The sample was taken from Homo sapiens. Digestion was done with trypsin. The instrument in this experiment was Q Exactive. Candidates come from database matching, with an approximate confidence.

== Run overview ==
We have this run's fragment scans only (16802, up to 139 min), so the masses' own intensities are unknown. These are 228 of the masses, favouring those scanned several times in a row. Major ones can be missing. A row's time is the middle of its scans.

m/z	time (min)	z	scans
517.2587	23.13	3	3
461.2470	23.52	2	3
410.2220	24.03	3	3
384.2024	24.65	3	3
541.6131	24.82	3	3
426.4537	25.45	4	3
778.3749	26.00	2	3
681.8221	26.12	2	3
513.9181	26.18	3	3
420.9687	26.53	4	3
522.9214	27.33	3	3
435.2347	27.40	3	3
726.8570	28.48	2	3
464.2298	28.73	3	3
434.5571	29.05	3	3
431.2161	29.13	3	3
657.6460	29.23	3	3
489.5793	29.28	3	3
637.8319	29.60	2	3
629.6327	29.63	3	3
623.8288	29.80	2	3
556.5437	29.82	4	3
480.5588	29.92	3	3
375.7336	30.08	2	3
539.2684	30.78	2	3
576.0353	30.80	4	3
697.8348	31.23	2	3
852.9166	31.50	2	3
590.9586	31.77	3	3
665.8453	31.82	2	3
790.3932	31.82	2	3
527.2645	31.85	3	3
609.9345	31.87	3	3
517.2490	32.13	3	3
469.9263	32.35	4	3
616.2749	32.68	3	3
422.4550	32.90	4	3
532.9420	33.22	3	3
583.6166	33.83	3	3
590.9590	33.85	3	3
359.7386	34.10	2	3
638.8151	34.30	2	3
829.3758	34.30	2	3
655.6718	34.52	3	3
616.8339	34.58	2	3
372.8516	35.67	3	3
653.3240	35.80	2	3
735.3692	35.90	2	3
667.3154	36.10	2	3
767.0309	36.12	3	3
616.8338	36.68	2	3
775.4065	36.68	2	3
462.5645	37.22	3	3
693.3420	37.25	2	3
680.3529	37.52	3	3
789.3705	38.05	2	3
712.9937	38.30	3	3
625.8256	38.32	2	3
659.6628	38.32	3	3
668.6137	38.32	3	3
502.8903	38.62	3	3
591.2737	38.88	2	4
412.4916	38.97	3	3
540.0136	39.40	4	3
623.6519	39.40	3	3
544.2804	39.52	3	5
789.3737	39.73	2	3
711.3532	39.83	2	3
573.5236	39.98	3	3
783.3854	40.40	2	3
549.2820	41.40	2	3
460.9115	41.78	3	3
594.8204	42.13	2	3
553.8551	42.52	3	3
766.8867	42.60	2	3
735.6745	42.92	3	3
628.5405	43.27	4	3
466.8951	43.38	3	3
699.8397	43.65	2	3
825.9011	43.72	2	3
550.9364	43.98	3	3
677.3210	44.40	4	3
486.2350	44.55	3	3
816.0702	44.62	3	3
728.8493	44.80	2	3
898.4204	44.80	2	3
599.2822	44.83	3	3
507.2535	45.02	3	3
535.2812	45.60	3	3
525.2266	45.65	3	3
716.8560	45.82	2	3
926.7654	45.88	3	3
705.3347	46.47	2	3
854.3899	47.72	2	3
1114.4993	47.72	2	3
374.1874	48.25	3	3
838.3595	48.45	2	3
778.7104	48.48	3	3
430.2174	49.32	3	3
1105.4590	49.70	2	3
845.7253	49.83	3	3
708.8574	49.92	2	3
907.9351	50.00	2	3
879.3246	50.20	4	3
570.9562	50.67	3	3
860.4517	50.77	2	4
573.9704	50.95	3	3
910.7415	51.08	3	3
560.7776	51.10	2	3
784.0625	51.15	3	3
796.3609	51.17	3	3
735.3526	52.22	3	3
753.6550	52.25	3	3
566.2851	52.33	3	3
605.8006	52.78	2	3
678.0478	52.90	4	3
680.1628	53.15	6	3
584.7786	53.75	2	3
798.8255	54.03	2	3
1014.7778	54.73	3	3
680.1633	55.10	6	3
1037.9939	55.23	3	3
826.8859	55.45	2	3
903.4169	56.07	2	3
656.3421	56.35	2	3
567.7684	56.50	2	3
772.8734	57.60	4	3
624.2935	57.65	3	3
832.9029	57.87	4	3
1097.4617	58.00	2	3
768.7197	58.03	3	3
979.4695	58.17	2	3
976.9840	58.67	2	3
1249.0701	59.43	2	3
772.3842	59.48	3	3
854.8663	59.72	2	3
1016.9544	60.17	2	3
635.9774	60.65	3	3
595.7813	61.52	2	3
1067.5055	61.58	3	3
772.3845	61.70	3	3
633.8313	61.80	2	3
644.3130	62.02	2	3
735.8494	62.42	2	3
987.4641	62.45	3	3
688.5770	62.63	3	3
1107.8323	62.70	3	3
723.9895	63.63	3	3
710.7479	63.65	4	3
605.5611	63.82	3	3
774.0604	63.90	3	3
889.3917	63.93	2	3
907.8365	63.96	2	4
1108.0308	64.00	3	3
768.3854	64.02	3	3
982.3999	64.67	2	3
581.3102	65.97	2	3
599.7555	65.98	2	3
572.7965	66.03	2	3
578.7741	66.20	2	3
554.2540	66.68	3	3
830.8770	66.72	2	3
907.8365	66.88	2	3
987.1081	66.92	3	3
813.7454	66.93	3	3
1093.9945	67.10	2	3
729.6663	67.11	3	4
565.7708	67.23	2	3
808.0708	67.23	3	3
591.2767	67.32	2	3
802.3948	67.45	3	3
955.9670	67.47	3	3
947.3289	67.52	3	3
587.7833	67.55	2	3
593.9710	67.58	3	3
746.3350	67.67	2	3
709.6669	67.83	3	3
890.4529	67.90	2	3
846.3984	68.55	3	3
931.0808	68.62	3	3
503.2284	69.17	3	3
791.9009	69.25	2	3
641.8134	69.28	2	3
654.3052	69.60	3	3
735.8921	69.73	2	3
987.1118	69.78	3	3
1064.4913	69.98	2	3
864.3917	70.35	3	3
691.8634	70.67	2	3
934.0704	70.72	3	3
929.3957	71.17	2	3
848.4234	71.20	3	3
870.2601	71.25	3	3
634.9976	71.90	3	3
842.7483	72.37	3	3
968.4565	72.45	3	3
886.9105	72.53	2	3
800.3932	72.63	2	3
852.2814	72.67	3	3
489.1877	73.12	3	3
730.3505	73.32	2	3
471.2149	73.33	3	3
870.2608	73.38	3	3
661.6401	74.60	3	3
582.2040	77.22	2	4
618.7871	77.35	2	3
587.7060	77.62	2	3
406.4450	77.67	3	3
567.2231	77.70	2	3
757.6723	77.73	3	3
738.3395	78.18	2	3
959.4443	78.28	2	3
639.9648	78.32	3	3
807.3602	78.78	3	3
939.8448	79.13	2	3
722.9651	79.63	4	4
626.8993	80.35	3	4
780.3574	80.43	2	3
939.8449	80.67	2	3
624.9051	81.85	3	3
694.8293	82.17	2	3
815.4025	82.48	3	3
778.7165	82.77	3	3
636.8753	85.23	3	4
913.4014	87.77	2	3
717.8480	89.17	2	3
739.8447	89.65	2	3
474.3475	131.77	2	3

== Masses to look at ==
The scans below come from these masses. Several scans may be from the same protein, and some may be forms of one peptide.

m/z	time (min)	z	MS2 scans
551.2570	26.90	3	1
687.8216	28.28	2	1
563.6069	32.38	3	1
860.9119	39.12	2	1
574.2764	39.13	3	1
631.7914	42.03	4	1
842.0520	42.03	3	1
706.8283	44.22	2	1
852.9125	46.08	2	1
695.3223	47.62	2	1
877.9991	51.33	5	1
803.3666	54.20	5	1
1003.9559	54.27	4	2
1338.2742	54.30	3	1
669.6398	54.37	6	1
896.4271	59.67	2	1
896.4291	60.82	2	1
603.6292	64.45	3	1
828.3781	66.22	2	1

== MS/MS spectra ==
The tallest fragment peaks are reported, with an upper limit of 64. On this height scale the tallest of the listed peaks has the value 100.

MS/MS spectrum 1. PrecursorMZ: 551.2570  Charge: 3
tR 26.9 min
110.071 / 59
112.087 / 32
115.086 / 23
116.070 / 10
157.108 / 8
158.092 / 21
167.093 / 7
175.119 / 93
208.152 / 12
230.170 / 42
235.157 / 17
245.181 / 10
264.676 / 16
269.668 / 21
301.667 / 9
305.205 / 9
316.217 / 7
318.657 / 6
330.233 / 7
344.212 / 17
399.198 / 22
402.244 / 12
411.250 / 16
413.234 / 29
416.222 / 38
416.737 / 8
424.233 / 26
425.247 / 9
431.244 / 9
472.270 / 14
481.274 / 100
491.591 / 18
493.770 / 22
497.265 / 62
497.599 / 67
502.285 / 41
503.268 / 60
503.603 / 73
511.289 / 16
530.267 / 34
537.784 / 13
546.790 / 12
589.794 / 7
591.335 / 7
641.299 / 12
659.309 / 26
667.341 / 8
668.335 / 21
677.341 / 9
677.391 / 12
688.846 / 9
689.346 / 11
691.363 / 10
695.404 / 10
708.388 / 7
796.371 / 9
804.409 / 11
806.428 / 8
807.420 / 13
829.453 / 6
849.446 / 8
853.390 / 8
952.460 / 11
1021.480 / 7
Peak assignments:
- Imm-H, 110.071
- Imm-R-NH3, 112.087
- y1-H2O, 157.108
- y1-NH3, 158.092
- y1, 175.119
- intact tag, 230.170
- b3-H3PO4²⁺, 301.667
- y4-NH3, 399.198
- y4, 416.222
- y5, 530.267
- y6-H2O, 641.299
- y6, 659.309
- y7, 796.371
- y8, 853.390
- y9, 952.460
- y10-H3PO4, 1021.480
Likeliest peptide: (tmt)-M(ox)RS(ph)VGHENPGSR
Match confidence: 0.99
Source protein: Myeloid leukemia factor 1 (MLF1, P58340)

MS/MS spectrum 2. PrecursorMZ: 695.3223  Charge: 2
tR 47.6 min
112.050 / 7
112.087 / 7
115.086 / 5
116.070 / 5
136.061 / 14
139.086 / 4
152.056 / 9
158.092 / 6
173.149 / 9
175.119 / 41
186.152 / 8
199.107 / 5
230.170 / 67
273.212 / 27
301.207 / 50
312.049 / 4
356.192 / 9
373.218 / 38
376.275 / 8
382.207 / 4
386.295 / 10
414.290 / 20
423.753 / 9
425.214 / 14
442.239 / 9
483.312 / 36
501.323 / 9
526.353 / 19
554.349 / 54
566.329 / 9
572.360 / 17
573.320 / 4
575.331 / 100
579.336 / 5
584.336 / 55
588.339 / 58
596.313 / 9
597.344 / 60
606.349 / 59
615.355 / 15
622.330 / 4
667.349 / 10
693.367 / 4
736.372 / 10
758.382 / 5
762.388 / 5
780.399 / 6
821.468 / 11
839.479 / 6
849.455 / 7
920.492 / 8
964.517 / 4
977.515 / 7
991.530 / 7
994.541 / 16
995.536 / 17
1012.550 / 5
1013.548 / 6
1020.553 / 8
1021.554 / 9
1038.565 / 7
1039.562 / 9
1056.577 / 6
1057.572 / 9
Peak assignments:
- Imm-R-NH3, 112.087
- y1-NH3, 158.092
- y1, 175.119
- intact tag, 230.170
- a1, 273.212
- b1, 301.207
- y3-NH3, 356.192
- y3, 373.218
- a2, 386.295
- b2, 414.290
- y4-H3PO4, 442.239
- b3-H2O, 483.312
- b3, 501.323
- b4-H2O, 554.349
- b4, 572.360
Likeliest peptide: (tmt)-AISAPT(ph)S(ph)PTR
Match confidence: 0.90
Alternative assignments: (tmt)-AIS(ph)APTS(ph)PTR - 0.05
Localization is not certain.
Source protein: Mitochondrial dynamics protein MIEF1 (MIEF1, Q9NQG6)

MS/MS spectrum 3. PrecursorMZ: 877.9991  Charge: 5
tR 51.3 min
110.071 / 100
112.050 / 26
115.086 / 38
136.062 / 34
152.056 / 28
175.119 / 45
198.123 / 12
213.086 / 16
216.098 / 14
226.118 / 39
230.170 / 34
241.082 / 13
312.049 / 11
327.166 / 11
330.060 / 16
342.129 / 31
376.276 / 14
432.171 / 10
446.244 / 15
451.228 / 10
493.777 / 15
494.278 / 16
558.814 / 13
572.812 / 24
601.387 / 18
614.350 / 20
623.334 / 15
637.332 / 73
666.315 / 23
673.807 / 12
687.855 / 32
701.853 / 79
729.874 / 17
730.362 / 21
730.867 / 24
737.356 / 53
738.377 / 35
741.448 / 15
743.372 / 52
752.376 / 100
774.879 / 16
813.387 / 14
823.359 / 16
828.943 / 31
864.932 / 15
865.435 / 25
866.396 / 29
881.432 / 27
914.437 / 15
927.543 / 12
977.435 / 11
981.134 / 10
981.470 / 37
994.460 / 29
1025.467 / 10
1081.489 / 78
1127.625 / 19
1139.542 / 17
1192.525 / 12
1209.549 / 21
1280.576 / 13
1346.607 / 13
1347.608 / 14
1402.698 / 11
Peak assignments:
- Imm-H, 110.071
- y1, 175.119
- internal QS, 216.098
- y3²⁺, 226.118
- intact tag, 230.170
- internal TPQ, 327.166
- b2, 446.244
- y3, 451.228
- b7²⁺, 493.777
- b7²⁺ isotope, 494.278
- b9²⁺, 572.812
- b10²⁺, 637.332
- y5, 666.315
- y11²⁺, 673.807
- b11²⁺, 701.853
- y6, 737.356
- b12-H2O²⁺, 743.372
- b12²⁺, 752.376
- y14²⁺, 823.359
- b14²⁺, 864.932
- b14²⁺ isotope, 865.435
- y7, 866.396
- y8-NH3, 977.435
- y8, 994.460
- y9, 1081.489
- y10-NH3, 1192.525
- y10, 1209.549
- y11, 1346.607
- y11 isotope, 1347.608
- b11, 1402.698
Likeliest peptide: (tmt)-TDRVGVEASEETPQTSSSSARPGT(ph)PSDHQSQEASQFER isolated at M+1
Match confidence: 0.20
Alternative assignments: (tmt)-TDRVGVEASEET(ph)PQTSSSSARPGTPSDHQSQEASQFER isolated at M+1 - 0.20; (tmt)-TDRVGVEASEETPQTSS(ph)SSARPGTPSDHQSQEASQFER isolated at M+1 - 0.10; (tmt)-TDRVGVEASEETPQTSSSS(ph)ARPGTPSDHQSQEASQFER isolated at M+1 - 0.10
Localization is not certain.
Source protein: GRB10-interacting GYF protein 2 (GIGYF2, Q6Y7W6), if the peptide is right

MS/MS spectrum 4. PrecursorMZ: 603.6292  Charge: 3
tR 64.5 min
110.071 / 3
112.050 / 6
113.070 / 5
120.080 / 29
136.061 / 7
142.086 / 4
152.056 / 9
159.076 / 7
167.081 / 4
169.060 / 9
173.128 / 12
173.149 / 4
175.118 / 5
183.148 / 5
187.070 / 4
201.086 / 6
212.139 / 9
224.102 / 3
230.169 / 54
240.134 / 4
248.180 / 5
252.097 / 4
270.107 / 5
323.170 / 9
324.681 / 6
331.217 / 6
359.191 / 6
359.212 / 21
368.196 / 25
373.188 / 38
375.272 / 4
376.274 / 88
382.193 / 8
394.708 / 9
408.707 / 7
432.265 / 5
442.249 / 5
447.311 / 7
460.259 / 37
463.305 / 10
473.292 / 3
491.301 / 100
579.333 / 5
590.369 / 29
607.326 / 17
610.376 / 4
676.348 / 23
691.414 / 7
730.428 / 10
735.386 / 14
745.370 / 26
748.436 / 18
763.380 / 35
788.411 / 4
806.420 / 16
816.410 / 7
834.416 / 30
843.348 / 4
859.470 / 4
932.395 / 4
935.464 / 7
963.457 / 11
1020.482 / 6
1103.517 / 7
Peak assignments:
- Imm-F, 120.080
- internal SA, 159.076
- internal EG-H2O, 169.060
- internal EG, 187.070
- internal AE, 201.086
- intact tag, 230.169
- a1, 331.217
- b1, 359.212
- y1, 376.274
- a2, 432.265
- b2-H2O, 442.249
- b2, 460.259
- y2-H2O, 473.292
- y2, 491.301
- a3, 579.333
- y3, 590.369
- b3, 607.326
- b4-H3PO4, 676.348
- y4, 691.414
- y5-H2O, 730.428
- y5, 748.436
- b5-H3PO4, 763.380
- b6-H3PO4, 834.416
- b5-H2O, 843.348
- y6-H2O, 859.470
- b6, 932.395
- b7-H3PO4, 963.457
- b8-H3PO4, 1020.482
Likeliest peptide: (tmt)-ETFS(ph)SAEGTVDK(tmt)
Match confidence: 0.80
Alternative assignments: (tmt)-ETFSS(ph)AEGTVDK(tmt) - 0.20
Localization is not certain.
Source protein: Transcriptional regulator ATRX (ATRX, P46100)

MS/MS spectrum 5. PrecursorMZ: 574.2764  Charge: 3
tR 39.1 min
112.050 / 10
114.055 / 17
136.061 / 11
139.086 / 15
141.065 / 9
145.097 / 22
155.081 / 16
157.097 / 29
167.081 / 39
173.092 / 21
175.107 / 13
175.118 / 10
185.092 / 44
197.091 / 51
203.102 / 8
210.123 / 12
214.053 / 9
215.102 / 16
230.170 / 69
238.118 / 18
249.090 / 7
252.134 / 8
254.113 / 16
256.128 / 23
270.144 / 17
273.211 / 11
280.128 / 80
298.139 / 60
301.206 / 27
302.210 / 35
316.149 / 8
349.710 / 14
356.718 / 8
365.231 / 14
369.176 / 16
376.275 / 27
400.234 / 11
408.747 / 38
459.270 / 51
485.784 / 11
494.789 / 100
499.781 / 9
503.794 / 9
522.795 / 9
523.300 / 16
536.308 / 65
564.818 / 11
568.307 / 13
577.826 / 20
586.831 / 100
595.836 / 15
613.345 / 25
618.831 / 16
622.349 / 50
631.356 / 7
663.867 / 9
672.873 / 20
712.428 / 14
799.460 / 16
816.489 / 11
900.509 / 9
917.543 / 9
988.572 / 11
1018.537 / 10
Peak assignments:
- b1, 114.055
- b2-H2O, 197.091
- b2, 215.102
- intact tag, 230.170
- b3-H2O, 298.139
- y3²⁺, 302.210
- b3, 316.149
- y5-H3PO4²⁺, 365.231
- b4-H2O, 369.176
- y1, 376.275
- y6-H3PO4²⁺, 408.747
- y7-H3PO4²⁺, 459.270
- y8-H3PO4²⁺, 494.789
- y9-H3PO4²⁺, 568.307
- y10-H3PO4²⁺, 618.831
- y6-H3PO4, 816.489
- y7-H3PO4, 917.543
- y8-H3PO4, 988.572
Likeliest peptide: (ac)-ATTATM(ox)ATSGS(ph)ARK(tmt)
Match confidence: 0.95
Alternative assignments: (ac)-ATTATM(ox)ATS(ph)GSARK(tmt) - 0.05
Localization is not certain.
Source protein: Eukaryotic initiation factor 4A-III (EIF4A3, P38919)

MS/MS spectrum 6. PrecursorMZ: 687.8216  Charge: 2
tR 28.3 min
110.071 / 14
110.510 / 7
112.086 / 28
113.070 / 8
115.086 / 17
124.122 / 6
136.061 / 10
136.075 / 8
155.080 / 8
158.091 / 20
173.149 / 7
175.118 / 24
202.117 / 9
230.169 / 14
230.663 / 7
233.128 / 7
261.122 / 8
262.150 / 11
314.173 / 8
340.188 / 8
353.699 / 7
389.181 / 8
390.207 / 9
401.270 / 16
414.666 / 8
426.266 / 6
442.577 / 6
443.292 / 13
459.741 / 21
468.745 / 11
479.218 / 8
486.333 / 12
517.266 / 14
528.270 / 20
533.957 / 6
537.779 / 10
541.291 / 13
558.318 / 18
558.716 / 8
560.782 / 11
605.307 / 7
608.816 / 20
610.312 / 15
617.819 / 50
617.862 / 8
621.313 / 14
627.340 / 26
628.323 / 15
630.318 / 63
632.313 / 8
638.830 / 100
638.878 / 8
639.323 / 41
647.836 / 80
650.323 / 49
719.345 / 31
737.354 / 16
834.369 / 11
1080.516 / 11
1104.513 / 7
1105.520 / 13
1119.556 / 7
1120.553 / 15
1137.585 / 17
Peak assignments:
- Imm-R-NH3, 112.086
- Imm-Y, 136.075
- y1-NH3, 158.091
- y1, 175.118
- intact tag, 230.169
- y2, 262.150
- b4-H3PO4²⁺, 314.173
- internal PYQ, 389.181
- y3, 390.207
- b2-NH3, 426.266
- b2, 443.292
- b3-NH3, 541.291
- b3, 558.318
- b4-H3PO4, 627.340
- y5-H2O, 632.313
- parent-H3PO4²⁺, 638.830
- y5, 650.323
- y6-H3PO4, 719.345
- y7-H3PO4, 834.369
Likeliest peptide: (tmt)-GRDS(ph)PYQSR
Match confidence: 0.99
Source protein: Serine/arginine-rich splicing factor 9 (SRSF9, Q13242)

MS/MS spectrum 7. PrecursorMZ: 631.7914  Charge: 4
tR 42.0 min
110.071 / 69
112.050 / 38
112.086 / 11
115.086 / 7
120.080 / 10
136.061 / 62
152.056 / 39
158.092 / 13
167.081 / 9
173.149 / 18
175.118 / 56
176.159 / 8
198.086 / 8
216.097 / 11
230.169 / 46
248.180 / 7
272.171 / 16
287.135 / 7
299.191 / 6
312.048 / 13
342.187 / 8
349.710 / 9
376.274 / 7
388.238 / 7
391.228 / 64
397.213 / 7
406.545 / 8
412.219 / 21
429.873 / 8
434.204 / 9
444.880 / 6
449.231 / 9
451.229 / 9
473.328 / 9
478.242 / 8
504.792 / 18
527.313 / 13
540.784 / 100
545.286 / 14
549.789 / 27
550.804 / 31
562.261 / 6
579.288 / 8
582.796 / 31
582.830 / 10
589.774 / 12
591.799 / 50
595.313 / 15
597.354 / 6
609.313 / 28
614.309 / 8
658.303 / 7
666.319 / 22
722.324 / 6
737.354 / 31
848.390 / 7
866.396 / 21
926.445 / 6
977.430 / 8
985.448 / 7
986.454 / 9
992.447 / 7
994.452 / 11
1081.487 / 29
Peak assignments:
- Imm-H, 110.071
- Imm-R-NH3, 112.086
- Imm-F, 120.080
- y1-NH3, 158.092
- y1, 175.118
- internal QS-H2O, 198.086
- internal QS, 216.097
- intact tag, 230.169
- y2-NH3, 287.135
- b5²⁺, 349.710
- b2, 388.238
- b6-H3PO4²⁺, 391.228
- y3-NH3, 434.204
- y3, 451.229
- b3-NH3, 527.313
- b9-H3PO4²⁺, 540.784
- y4-NH3, 562.261
- y4, 579.288
- b9²⁺, 589.774
- b10-H3PO4²⁺, 609.313
- b10²⁺, 658.303
- y5, 666.319
- b11²⁺, 722.324
- y6, 737.354
- y7-H2O, 848.390
- y7, 866.396
- y8-NH3, 977.430
- y8, 994.452
- y9, 1081.487
Likeliest peptide: (tmt)-SARPGT(ph)PSDHQSQEASQFER
Match confidence: 0.98
Source protein: GRB10-interacting GYF protein 2 (GIGYF2, Q6Y7W6)

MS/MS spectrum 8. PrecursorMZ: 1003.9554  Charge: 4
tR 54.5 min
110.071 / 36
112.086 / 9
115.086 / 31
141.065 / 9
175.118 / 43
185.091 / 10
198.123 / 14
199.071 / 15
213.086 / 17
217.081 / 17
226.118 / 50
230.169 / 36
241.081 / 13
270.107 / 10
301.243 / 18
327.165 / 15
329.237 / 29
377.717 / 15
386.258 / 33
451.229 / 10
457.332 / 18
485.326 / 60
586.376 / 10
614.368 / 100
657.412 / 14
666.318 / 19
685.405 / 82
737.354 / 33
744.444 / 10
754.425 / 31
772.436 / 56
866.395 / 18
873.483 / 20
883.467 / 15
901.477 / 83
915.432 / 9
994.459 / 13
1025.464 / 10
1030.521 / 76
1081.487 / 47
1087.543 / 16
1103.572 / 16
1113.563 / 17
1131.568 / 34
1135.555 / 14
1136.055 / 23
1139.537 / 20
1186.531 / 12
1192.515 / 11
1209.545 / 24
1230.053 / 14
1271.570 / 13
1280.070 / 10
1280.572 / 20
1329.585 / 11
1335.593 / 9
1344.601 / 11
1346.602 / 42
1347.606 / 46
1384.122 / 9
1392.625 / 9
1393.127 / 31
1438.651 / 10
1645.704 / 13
Peak assignments:
- Imm-H, 110.071
- Imm-R-NH3, 112.086
- y1, 175.118
- internal PS, 185.091
- internal SE-H2O, 199.071
- internal SE, 217.081
- y3²⁺, 226.118
- intact tag, 230.169
- a1, 301.243
- internal TPQ, 327.165
- b1, 329.237
- b2, 386.258
- y3, 451.229
- a3, 457.332
- b3, 485.326
- a4, 586.376
- b4, 614.368
- a5, 657.412
- y5, 666.318
- b5, 685.405
- y6, 737.354
- a6, 744.444
- b6-H2O, 754.425
- b6, 772.436
- y7, 866.395
- a7, 873.483
- b7-H2O, 883.467
- b7, 901.477
- y8, 994.459
- b8, 1030.521
- y9, 1081.487
- a9, 1103.572
- b9-H2O, 1113.563
- b9, 1131.568
- b21-H3PO4²⁺, 1135.555
- b21-H3PO4²⁺ isotope, 1136.055
- y10-NH3, 1192.515
- y10, 1209.545
- y24-H3PO4²⁺, 1280.070
- y24-H3PO4²⁺ isotope, 1280.572
- y11-NH3, 1329.585
- y11, 1346.602
- y11 isotope, 1347.606
- y26-H3PO4²⁺, 1392.625
- y14, 1645.704
Likeliest peptide: (tmt)-VGVEASEETPQTSSSSARPGT(ph)PSDHQSQEASQFER
Match confidence: 0.35
Alternative assignments: (tmt)-VGVEASEETPQTS(ph)SSSARPGTPSDHQSQEASQFER - 0.15; (tmt)-VGVEASEETPQTSS(ph)SSARPGTPSDHQSQEASQFER - 0.15; (tmt)-VGVEASEETPQTSSS(ph)SARPGTPSDHQSQEASQFER - 0.10
Localization is not certain.
Source protein: GRB10-interacting GYF protein 2 (GIGYF2, Q6Y7W6), if the peptide is right

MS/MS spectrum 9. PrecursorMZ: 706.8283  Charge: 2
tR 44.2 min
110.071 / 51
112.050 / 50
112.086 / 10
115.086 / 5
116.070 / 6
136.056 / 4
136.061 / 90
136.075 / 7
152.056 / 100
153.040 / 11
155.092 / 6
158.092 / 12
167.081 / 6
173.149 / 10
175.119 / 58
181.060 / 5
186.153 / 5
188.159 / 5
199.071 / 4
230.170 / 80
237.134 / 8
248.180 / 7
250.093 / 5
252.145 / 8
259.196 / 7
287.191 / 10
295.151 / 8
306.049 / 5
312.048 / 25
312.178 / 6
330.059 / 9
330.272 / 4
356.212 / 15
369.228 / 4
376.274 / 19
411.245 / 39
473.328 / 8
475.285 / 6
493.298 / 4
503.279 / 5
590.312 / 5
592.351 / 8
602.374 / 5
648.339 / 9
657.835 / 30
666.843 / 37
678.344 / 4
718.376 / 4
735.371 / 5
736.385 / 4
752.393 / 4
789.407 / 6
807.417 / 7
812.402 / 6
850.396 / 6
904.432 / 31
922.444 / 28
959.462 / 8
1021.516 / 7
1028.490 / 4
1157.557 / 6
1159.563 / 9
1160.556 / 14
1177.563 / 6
Peak assignments:
- Imm-H, 110.071
- Imm-R-NH3, 112.086
- y1-NH3, 158.092
- y1, 175.119
- intact tag, 230.170
- a1, 259.196
- b1, 287.191
- y2-NH3, 295.151
- y2, 312.178
- b2-H3PO4, 356.212
- y3, 411.245
- b3-H3PO4, 503.279
- b4-H3PO4, 590.312
- parent-H3PO4²⁺, 657.835
- b5-H3PO4, 718.376
- b6-H3PO4, 789.407
- y7, 812.402
- b7-H3PO4, 904.432
- y8, 959.462
- y9-H3PO4, 1028.490
Likeliest peptide: (tmt)-GS(ph)FSQADVHR
Match confidence: 0.99
Source protein: Transcription factor p65 (RELA, Q04206)

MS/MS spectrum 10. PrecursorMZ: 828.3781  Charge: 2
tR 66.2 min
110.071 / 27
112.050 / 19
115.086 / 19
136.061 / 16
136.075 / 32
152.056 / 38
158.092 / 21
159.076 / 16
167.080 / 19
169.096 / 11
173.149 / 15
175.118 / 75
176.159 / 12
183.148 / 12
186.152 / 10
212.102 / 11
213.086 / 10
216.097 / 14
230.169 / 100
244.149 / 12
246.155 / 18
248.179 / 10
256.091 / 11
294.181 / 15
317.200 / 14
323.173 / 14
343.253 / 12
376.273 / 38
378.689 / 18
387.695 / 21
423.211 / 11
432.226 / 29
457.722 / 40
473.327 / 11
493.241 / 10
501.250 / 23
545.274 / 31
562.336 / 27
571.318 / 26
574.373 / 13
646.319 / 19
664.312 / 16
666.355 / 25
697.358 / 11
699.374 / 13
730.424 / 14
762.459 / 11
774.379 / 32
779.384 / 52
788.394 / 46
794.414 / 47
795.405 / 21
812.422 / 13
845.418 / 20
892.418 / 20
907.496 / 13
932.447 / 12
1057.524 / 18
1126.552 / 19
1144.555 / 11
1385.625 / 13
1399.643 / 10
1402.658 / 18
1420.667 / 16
Peak assignments:
- Imm-Y, 136.075
- y1-NH3, 158.092
- y1, 175.118
- intact tag, 230.169
- b1, 317.200
- b2, 432.226
- b3-H3PO4, 501.250
- b4-H3PO4, 664.312
- y5, 666.355
- parent-H3PO4²⁺, 779.384
- b6-H3PO4, 892.418
- y8, 1057.524
- y9-H3PO4, 1126.552
Likeliest peptide: (tmt)-SDS(ph)YVELSQYR
Match confidence: 0.99
Source protein: Nuclear cap-binding protein subunit 2 (NCBP2, P52298)

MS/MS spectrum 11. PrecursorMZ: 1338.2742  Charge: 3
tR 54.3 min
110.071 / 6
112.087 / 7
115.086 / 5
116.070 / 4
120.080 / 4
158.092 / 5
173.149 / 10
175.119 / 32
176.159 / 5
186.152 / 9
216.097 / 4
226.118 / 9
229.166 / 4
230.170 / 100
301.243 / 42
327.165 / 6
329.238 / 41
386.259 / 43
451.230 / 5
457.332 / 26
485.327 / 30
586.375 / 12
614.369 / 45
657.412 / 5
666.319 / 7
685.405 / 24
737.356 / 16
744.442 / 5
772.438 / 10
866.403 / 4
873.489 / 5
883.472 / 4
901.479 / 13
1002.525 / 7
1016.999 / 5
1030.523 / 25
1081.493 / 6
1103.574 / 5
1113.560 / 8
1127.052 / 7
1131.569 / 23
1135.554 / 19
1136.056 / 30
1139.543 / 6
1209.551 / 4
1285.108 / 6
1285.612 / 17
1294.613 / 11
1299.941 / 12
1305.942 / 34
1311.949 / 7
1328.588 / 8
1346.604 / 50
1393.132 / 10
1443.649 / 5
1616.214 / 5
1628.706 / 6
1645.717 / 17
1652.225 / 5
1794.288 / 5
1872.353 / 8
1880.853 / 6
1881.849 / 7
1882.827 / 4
Against scan 7, the neutral mass is about 1488.66 Da heavier. Recurring here: that scan's y1, y3, y5, y6, y7 and y9.
Peak assignments:
- Imm-H, 110.071
- Imm-R-NH3, 112.087
- Imm-F, 120.080
- y1-NH3, 158.092
- y1, 175.119
- internal QS, 216.097
- y3²⁺, 226.118
- intact tag, 230.170
- a1, 301.243
- internal TPQ, 327.165
- b1, 329.238
- b2, 386.259
- y3, 451.230
- a3, 457.332
- b3, 485.327
- a4, 586.375
- b4, 614.369
- a5, 657.412
- y5, 666.319
- b5, 685.405
- y6, 737.356
- a6, 744.442
- b6, 772.438
- y7, 866.403
- a7, 873.489
- b7-H2O, 883.472
- b7, 901.479
- a8, 1002.525
- b18²⁺, 1016.999
- b8, 1030.523
- y9, 1081.493
- a9, 1103.574
- b9-H2O, 1113.560
- b9, 1131.569
- b21-H3PO4²⁺, 1135.554
- b21-H3PO4²⁺ isotope, 1136.056
- y10, 1209.551
- b24-H3PO4²⁺, 1285.108
- b24-H3PO4²⁺ isotope, 1285.612
- y11-H2O, 1328.588
- y11, 1346.604
- y14, 1645.717
- y17-H3PO4, 1882.827
Likeliest peptide: (tmt)-VGVEASEETPQTSSSSARPGT(ph)PSDHQSQEASQFER
Match confidence: 0.95
Source protein: GRB10-interacting GYF protein 2 (GIGYF2, Q6Y7W6)

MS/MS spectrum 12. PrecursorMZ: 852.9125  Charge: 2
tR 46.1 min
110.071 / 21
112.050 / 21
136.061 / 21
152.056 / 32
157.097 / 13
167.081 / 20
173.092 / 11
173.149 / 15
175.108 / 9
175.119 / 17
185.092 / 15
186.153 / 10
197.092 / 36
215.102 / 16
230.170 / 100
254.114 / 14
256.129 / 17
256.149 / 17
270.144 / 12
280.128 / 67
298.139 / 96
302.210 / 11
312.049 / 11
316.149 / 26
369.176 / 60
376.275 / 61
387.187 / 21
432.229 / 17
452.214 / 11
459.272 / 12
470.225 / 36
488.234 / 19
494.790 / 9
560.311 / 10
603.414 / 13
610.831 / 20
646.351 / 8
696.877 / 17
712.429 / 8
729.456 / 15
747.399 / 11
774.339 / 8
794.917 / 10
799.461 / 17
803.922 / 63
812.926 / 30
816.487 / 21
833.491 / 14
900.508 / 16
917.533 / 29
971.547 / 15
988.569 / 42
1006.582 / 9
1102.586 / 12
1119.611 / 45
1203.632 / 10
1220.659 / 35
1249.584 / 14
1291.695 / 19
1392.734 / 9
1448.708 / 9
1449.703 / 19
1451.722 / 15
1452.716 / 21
Relative to scan 5, the neutral mass is about 16.00 Da lighter. The peaks in common include scan 5's b2, b3 and y1.
Peak assignments:
- internal TA, 173.092
- b2-H2O, 197.092
- b2, 215.102
- intact tag, 230.170
- b3-H2O, 298.139
- b3, 316.149
- b4-H2O, 369.176
- y1, 376.275
- b4, 387.187
- y7-H3PO4²⁺, 459.272
- b5-H2O, 470.225
- b5, 488.234
- y8-H3PO4²⁺, 494.790
- y9-H3PO4²⁺, 560.311
- y3, 603.414
- y10-H3PO4²⁺, 610.831
- y11-H3PO4²⁺, 646.351
- y12-H3PO4²⁺, 696.877
- y5-H3PO4, 729.456
- y13-H3PO4²⁺, 747.399
- parent-H3PO4²⁺, 803.922
- y6-H3PO4, 816.487
- y7-H3PO4, 917.533
- y8-H3PO4, 988.569
- y9-H3PO4, 1119.611
- y10-H3PO4, 1220.659
- y11-H3PO4, 1291.695
- y12-H3PO4, 1392.734
Likeliest peptide: (ac)-ATTATMATSGS(ph)ARK(tmt)
Match confidence: 0.95
Source protein: Eukaryotic initiation factor 4A-III (EIF4A3, P38919)

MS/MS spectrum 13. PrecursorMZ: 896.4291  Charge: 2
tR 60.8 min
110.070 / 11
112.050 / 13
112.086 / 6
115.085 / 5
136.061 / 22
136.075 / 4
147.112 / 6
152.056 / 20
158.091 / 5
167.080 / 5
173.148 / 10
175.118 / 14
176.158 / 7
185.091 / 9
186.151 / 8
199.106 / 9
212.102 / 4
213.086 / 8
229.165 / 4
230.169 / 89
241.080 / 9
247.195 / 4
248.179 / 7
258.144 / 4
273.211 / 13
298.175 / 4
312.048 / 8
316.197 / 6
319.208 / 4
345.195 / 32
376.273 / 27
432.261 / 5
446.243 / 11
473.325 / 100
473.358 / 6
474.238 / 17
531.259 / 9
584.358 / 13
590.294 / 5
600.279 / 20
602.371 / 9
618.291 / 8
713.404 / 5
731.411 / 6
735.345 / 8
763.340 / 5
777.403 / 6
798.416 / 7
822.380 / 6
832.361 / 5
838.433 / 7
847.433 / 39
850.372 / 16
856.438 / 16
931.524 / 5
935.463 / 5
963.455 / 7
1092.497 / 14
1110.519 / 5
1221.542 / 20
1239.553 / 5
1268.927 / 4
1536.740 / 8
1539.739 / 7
Peak assignments:
- Imm-Y, 136.075
- intact tag, 230.169
- b1, 345.195
- y1, 376.273
- a2, 446.243
- y2, 473.325
- b2, 474.238
- b3, 531.259
- y3-H2O, 584.358
- b4-H3PO4, 600.279
- y3, 602.371
- y4-H2O, 713.404
- y4, 731.411
- b5-H3PO4, 763.340
- parent-H3PO4²⁺, 847.433
- b6-H3PO4, 850.372
- y6, 931.524
- b7-H3PO4, 963.455
- b8-H3PO4, 1092.497
- b9-H3PO4, 1221.542
Likeliest peptide: (tmt)-DEGS(ph)YSLEEPK(tmt)
Match confidence: 0.65
Alternative assignments: (tmt)-DEGSYS(ph)LEEPK(tmt) - 0.35
Localization is not certain.
Source protein: Syndecan-1 (SDC1, P18827)

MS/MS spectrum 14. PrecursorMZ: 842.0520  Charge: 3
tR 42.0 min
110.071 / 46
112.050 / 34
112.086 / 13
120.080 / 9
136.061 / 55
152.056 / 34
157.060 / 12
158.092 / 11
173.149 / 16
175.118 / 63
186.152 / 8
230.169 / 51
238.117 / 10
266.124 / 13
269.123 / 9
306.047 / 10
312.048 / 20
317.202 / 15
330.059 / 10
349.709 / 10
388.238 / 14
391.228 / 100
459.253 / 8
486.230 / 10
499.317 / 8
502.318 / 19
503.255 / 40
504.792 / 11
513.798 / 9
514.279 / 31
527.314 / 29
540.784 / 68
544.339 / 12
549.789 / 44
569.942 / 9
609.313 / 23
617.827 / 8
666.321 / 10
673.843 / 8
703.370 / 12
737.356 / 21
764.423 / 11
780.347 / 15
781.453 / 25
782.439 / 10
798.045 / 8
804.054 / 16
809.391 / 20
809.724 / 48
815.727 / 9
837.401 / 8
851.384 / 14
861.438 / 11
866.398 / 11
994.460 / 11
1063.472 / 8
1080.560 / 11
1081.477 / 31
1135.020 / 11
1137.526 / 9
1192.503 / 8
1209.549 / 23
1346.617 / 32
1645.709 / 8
Same neutral mass as scan 7, at another charge and at about the same time. Shared peaks include that scan's b2, b5²⁺, y1, y5, y6, y7, y8 and y9.
Peak assignments:
- Imm-H, 110.071
- Imm-R-NH3, 112.086
- Imm-F, 120.080
- y1-NH3, 158.092
- y1, 175.118
- intact tag, 230.169
- internal HQ, 266.124
- b1, 317.202
- b5²⁺, 349.709
- b2, 388.238
- b6-H3PO4²⁺, 391.228
- b3-NH3, 527.314
- b9-H3PO4²⁺, 540.784
- b3, 544.339
- b10-H3PO4²⁺, 609.313
- y5, 666.321
- y6, 737.356
- b6-H3PO4, 781.453
- parent-H3PO4³⁺, 809.391
- parent-H3PO4³⁺ isotope, 809.724
- y7, 866.398
- y8, 994.460
- y9-H2O, 1063.472
- b9-H3PO4, 1080.560
- y9, 1081.477
- y10-NH3, 1192.503
- y10, 1209.549
- y11, 1346.617
- y14, 1645.709
Likeliest peptide: (tmt)-SARPGT(ph)PSDHQSQEASQFER
Match confidence: 0.99
Source protein: GRB10-interacting GYF protein 2 (GIGYF2, Q6Y7W6)

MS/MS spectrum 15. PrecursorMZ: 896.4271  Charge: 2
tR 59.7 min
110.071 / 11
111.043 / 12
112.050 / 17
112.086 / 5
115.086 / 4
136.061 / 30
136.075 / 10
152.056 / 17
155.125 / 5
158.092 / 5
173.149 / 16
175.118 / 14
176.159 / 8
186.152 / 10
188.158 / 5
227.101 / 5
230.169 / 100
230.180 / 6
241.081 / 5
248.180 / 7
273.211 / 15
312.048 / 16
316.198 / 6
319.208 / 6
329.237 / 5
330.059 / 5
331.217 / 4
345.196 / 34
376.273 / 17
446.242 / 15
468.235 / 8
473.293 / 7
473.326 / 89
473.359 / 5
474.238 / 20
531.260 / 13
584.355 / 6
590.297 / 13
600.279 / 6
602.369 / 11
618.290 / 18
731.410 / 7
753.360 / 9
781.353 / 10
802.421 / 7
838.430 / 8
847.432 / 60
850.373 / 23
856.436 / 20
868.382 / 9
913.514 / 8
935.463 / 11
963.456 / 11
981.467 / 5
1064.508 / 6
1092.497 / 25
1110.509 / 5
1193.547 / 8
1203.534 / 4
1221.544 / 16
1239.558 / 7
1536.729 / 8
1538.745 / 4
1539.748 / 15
Peak assignments:
- Imm-Y, 136.075
- internal EP, 227.101
- intact tag, 230.169
- b1, 345.196
- y1, 376.273
- a2, 446.242
- y2, 473.326
- b2, 474.238
- b3, 531.260
- y3-H2O, 584.355
- a4, 590.297
- b4-H2O, 600.279
- y3, 602.369
- b4, 618.290
- y4, 731.410
- a5, 753.360
- b5, 781.353
- parent-H3PO4²⁺, 847.432
- b6-H3PO4, 850.373
- y6-H3PO4, 913.514
- b7-H3PO4, 963.456
- b8-H3PO4, 1092.497
- b9-H3PO4, 1221.544
Likeliest peptide: (tmt)-DEGSYS(ph)LEEPK(tmt)
Match confidence: 0.99
Source protein: Syndecan-1 (SDC1, P18827)

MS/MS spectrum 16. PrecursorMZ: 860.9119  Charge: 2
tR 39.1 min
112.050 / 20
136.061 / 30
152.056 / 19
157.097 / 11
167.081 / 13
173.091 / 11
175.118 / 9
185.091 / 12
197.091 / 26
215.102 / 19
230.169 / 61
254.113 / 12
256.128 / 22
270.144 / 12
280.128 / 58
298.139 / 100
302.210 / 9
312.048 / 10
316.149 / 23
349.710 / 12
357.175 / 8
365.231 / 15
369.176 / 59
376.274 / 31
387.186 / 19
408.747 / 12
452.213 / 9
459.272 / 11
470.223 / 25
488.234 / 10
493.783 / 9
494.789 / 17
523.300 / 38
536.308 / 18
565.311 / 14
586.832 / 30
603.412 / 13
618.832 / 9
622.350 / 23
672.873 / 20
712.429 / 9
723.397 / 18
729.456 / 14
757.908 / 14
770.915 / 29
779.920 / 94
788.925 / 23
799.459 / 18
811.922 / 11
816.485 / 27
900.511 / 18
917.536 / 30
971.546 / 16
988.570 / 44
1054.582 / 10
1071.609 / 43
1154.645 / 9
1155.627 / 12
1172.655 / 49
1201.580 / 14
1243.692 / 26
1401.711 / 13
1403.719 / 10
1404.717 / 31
The same neutral mass as scan 5, in a different charge state and at about the same time. Shared peaks include scan 5's b2, b3 and y1.
Peak assignments:
- b2-H2O, 197.091
- b2, 215.102
- intact tag, 230.169
- b3-H2O, 298.139
- b3, 316.149
- b4-H2O, 369.176
- y1, 376.274
- b4, 387.186
- y7-H3PO4²⁺, 459.272
- b5-H2O, 470.223
- b5, 488.234
- y8-H3PO4²⁺, 494.789
- y3, 603.412
- y10-H3PO4²⁺, 618.832
- y5-H3PO4, 729.456
- parent-H3PO4²⁺, 811.922
- y6-H3PO4, 816.485
- y7-H3PO4, 917.536
- y8-H3PO4, 988.570
Likeliest peptide: (ac)-ATTATM(ox)ATSGS(ph)ARK(tmt)
Match confidence: 0.98
Source protein: Eukaryotic initiation factor 4A-III (EIF4A3, P38919)

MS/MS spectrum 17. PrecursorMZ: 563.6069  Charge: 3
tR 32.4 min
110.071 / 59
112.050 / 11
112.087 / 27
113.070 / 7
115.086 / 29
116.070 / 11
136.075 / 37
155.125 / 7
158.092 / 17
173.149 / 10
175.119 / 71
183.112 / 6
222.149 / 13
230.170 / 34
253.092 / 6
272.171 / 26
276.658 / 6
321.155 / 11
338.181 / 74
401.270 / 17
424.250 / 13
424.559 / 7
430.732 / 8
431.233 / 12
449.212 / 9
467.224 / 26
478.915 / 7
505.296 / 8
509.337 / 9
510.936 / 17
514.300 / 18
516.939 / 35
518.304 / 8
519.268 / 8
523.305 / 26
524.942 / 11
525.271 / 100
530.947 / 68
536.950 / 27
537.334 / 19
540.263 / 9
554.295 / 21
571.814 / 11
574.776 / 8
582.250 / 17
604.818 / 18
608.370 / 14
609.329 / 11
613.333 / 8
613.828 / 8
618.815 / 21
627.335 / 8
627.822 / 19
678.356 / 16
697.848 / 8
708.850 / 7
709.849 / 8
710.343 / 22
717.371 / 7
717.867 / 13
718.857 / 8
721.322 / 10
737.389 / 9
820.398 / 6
Peak assignments:
- Imm-R-NH3, 112.087
- Imm-Y, 136.075
- y1-NH3, 158.092
- y1, 175.119
- b2²⁺, 222.149
- intact tag, 230.170
- y2-NH3, 321.155
- y2, 338.181
- y3-H2O, 449.212
- y3, 467.224
- b8-H3PO4²⁺, 505.296
- parent-H3PO4³⁺, 530.947
- y9²⁺, 540.263
- y10-H3PO4²⁺, 574.776
- y4, 582.250
- b10-H3PO4²⁺, 627.335
- y5-NH3, 721.322
- y6-NH3, 820.398
Likeliest peptide: (tmt)-GRS(ph)GGQVRDEYR
Match confidence: 0.99
Source protein: Nuclear cap-binding protein subunit 2 (NCBP2, P52298)

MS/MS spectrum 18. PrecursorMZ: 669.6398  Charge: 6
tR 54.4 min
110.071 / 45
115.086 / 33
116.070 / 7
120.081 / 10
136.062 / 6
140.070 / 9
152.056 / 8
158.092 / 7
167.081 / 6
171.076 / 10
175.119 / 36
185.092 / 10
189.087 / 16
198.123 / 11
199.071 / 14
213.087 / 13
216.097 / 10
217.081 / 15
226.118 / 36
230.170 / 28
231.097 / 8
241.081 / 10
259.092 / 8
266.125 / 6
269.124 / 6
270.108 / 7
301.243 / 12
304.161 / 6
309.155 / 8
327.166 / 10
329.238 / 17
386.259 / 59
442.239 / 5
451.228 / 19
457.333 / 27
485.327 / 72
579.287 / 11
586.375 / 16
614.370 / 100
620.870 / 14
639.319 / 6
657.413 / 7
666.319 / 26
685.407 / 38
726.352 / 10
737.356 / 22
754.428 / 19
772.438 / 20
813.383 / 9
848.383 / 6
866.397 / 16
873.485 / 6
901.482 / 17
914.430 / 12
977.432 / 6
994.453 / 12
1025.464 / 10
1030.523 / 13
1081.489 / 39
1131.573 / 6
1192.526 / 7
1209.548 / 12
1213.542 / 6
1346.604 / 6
Peak assignments:
- Imm-H, 110.071
- Imm-F, 120.081
- y1-NH3, 158.092
- internal TS-H2O, 171.076
- y1, 175.119
- internal TS, 189.087
- internal SE-H2O, 199.071
- internal ET-H2O, 213.087
- internal QS, 216.097
- internal SE, 217.081
- y3²⁺, 226.118
- intact tag, 230.170
- internal ET, 231.097
- internal EE-H2O, 241.081
- internal EE, 259.092
- internal HQ, 266.125
- a1, 301.243
- y2, 304.161
- internal TPQ-H2O, 309.155
- internal TPQ, 327.166
- b1, 329.238
- b2, 386.259
- y3, 451.228
- a3, 457.333
- b3, 485.327
- y4, 579.287
- a4, 586.375
- b4, 614.370
- a5, 657.413
- y5, 666.319
- b5, 685.407
- y6, 737.356
- b6-H2O, 754.428
- b6, 772.438
- y7-H2O, 848.383
- y7, 866.397
- a7, 873.485
- b7, 901.482
- y8-NH3, 977.432
- y8, 994.453
- b8, 1030.523
- y9, 1081.489
- b9, 1131.573
- y10-NH3, 1192.526
- y10, 1209.548
- y11, 1346.604
Likeliest peptide: (tmt)-VGVEASEETPQTSSSSARPGTPS(ph)DHQSQEASQFER
Match confidence: 0.15
Alternative assignments: (tmt)-VGVEASEETPQTSSSSARPGT(ph)PSDHQSQEASQFER - 0.15; (tmt)-VGVEASEETPQTS(ph)SSSARPGTPSDHQSQEASQFER - 0.15; (tmt)-VGVEASEETPQTSS(ph)SSARPGTPSDHQSQEASQFER - 0.10
Localization is not certain.
Source protein: GRB10-interacting GYF protein 2 (GIGYF2, Q6Y7W6), if the peptide is right

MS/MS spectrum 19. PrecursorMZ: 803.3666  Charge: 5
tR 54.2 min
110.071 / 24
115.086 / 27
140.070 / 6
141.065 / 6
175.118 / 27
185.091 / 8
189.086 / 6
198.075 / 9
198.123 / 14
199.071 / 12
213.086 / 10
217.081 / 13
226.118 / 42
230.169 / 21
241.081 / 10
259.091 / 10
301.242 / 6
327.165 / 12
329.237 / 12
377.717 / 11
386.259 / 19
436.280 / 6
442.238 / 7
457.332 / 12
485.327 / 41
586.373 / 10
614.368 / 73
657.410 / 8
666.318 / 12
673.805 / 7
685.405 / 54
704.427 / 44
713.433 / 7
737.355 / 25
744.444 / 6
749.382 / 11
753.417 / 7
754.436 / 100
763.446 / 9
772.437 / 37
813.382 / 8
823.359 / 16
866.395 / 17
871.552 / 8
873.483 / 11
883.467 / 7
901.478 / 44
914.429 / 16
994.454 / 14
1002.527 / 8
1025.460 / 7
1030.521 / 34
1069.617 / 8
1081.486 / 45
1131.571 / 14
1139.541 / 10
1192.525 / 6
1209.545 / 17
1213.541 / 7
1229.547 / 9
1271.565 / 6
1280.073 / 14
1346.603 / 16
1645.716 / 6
Peak assignments:
- Imm-H, 110.071
- y1, 175.118
- internal PS, 185.091
- internal TS, 189.086
- internal SE-H2O, 199.071
- internal SE, 217.081
- y3²⁺, 226.118
- intact tag, 230.169
- internal EE-H2O, 241.081
- internal EE, 259.091
- a1, 301.242
- internal TPQ, 327.165
- b1, 329.237
- b2, 386.259
- a3, 457.332
- b3, 485.327
- a4, 586.373
- b4, 614.368
- a5, 657.410
- y5, 666.318
- y11²⁺, 673.805
- b5, 685.405
- y6, 737.355
- a6, 744.444
- b6, 772.437
- y14²⁺, 823.359
- y7, 866.395
- a7, 873.483
- b7-H2O, 883.467
- b7, 901.478
- y8, 994.454
- a8, 1002.527
- b8, 1030.521
- y9, 1081.486
- b9, 1131.571
- y10-NH3, 1192.525
- y10, 1209.545
- y23-H3PO4²⁺, 1229.547
- y24-H3PO4²⁺, 1280.073
- y11, 1346.603
- y14, 1645.716
Likeliest peptide: (tmt)-VGVEASEETPQTSSSSARPGT(ph)PSDHQSQEASQFER
Match confidence: 0.35
Alternative assignments: (tmt)-VGVEASEETPQTS(ph)SSSARPGTPSDHQSQEASQFER - 0.15; (tmt)-VGVEASEETPQTSS(ph)SSARPGTPSDHQSQEASQFER - 0.15; (tmt)-VGVEASEETPQTSSS(ph)SARPGTPSDHQSQEASQFER - 0.15
Localization is not certain.
Source protein: GRB10-interacting GYF protein 2 (GIGYF2, Q6Y7W6), if the peptide is right

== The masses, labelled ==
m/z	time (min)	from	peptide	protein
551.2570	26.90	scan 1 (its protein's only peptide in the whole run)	(tmt)-M(ox)RS(ph)VGHENPGSR	MLF1 (rests on one peptide)
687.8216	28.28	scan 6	(tmt)-GRDS(ph)PYQSR	SRSF9
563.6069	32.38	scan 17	(tmt)-GRS(ph)GGQVRDEYR	NCBP2
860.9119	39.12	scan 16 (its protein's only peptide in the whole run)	(ac)-ATTATM(ox)ATSGS(ph)ARK(tmt)	EIF4A3 (rests on one peptide)
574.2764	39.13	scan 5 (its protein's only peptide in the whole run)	(ac)-ATTATM(ox)ATSGS(ph)ARK(tmt) (site uncertain)	EIF4A3 (rests on one peptide)
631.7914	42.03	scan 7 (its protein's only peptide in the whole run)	(tmt)-SARPGT(ph)PSDHQSQEASQFER	GIGYF2 (rests on one peptide)
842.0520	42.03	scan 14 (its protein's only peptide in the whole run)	(tmt)-SARPGT(ph)PSDHQSQEASQFER	GIGYF2 (rests on one peptide)
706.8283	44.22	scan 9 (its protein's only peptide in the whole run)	(tmt)-GS(ph)FSQADVHR	RELA (rests on one peptide)
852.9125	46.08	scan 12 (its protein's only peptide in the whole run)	(ac)-ATTATMATSGS(ph)ARK(tmt)	EIF4A3 (rests on one peptide)
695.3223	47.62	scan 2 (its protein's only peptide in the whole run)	(tmt)-AISAPT(ph)S(ph)PTR (site uncertain)	MIEF1 (rests on one peptide)
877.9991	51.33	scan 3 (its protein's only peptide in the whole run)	(tmt)-TDRVGVEASEETPQTSSSSARPGT(ph)PSDHQSQEASQFER isolated at M+1 (only a guess)	GIGYF2, if the peptide is right (rests on one peptide)
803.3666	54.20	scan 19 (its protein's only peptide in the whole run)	(tmt)-VGVEASEETPQTSSSSARPGT(ph)PSDHQSQEASQFER (only a guess)	GIGYF2, if the peptide is right (rests on one peptide)
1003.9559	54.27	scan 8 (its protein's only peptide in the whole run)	(tmt)-VGVEASEETPQTSSSSARPGT(ph)PSDHQSQEASQFER (only a guess)	GIGYF2, if the peptide is right (rests on one peptide)
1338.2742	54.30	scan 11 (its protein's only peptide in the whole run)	(tmt)-VGVEASEETPQTSSSSARPGT(ph)PSDHQSQEASQFER	GIGYF2 (rests on one peptide)
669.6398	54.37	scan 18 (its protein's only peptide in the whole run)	(tmt)-VGVEASEETPQTSSSSARPGTPS(ph)DHQSQEASQFER (only a guess)	GIGYF2, if the peptide is right (rests on one peptide)
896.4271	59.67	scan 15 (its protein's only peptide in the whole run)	(tmt)-DEGSYS(ph)LEEPK(tmt)	SDC1 (rests on one peptide)
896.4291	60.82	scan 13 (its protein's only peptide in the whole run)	(tmt)-DEGS(ph)YSLEEPK(tmt) (site uncertain)	SDC1 (rests on one peptide)
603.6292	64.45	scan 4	(tmt)-ETFS(ph)SAEGTVDK(tmt) (site uncertain)	ATRX
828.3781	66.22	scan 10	(tmt)-SDS(ph)YVELSQYR	NCBP2

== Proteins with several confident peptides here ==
- Scans 7, 11 and 14: 2 peptides of GRB10-interacting GYF protein 2 (GIGYF2, Q6Y7W6). These scans cover residues 362-396 of its 1299 residues. Scans 3, 8, 18 and 19 may belong here too.
- Scans 10 and 17: 2 peptides of Nuclear cap-binding protein subunit 2 (NCBP2, P52298). These scans cover residues 11-21 and 128-139 of its 156 residues.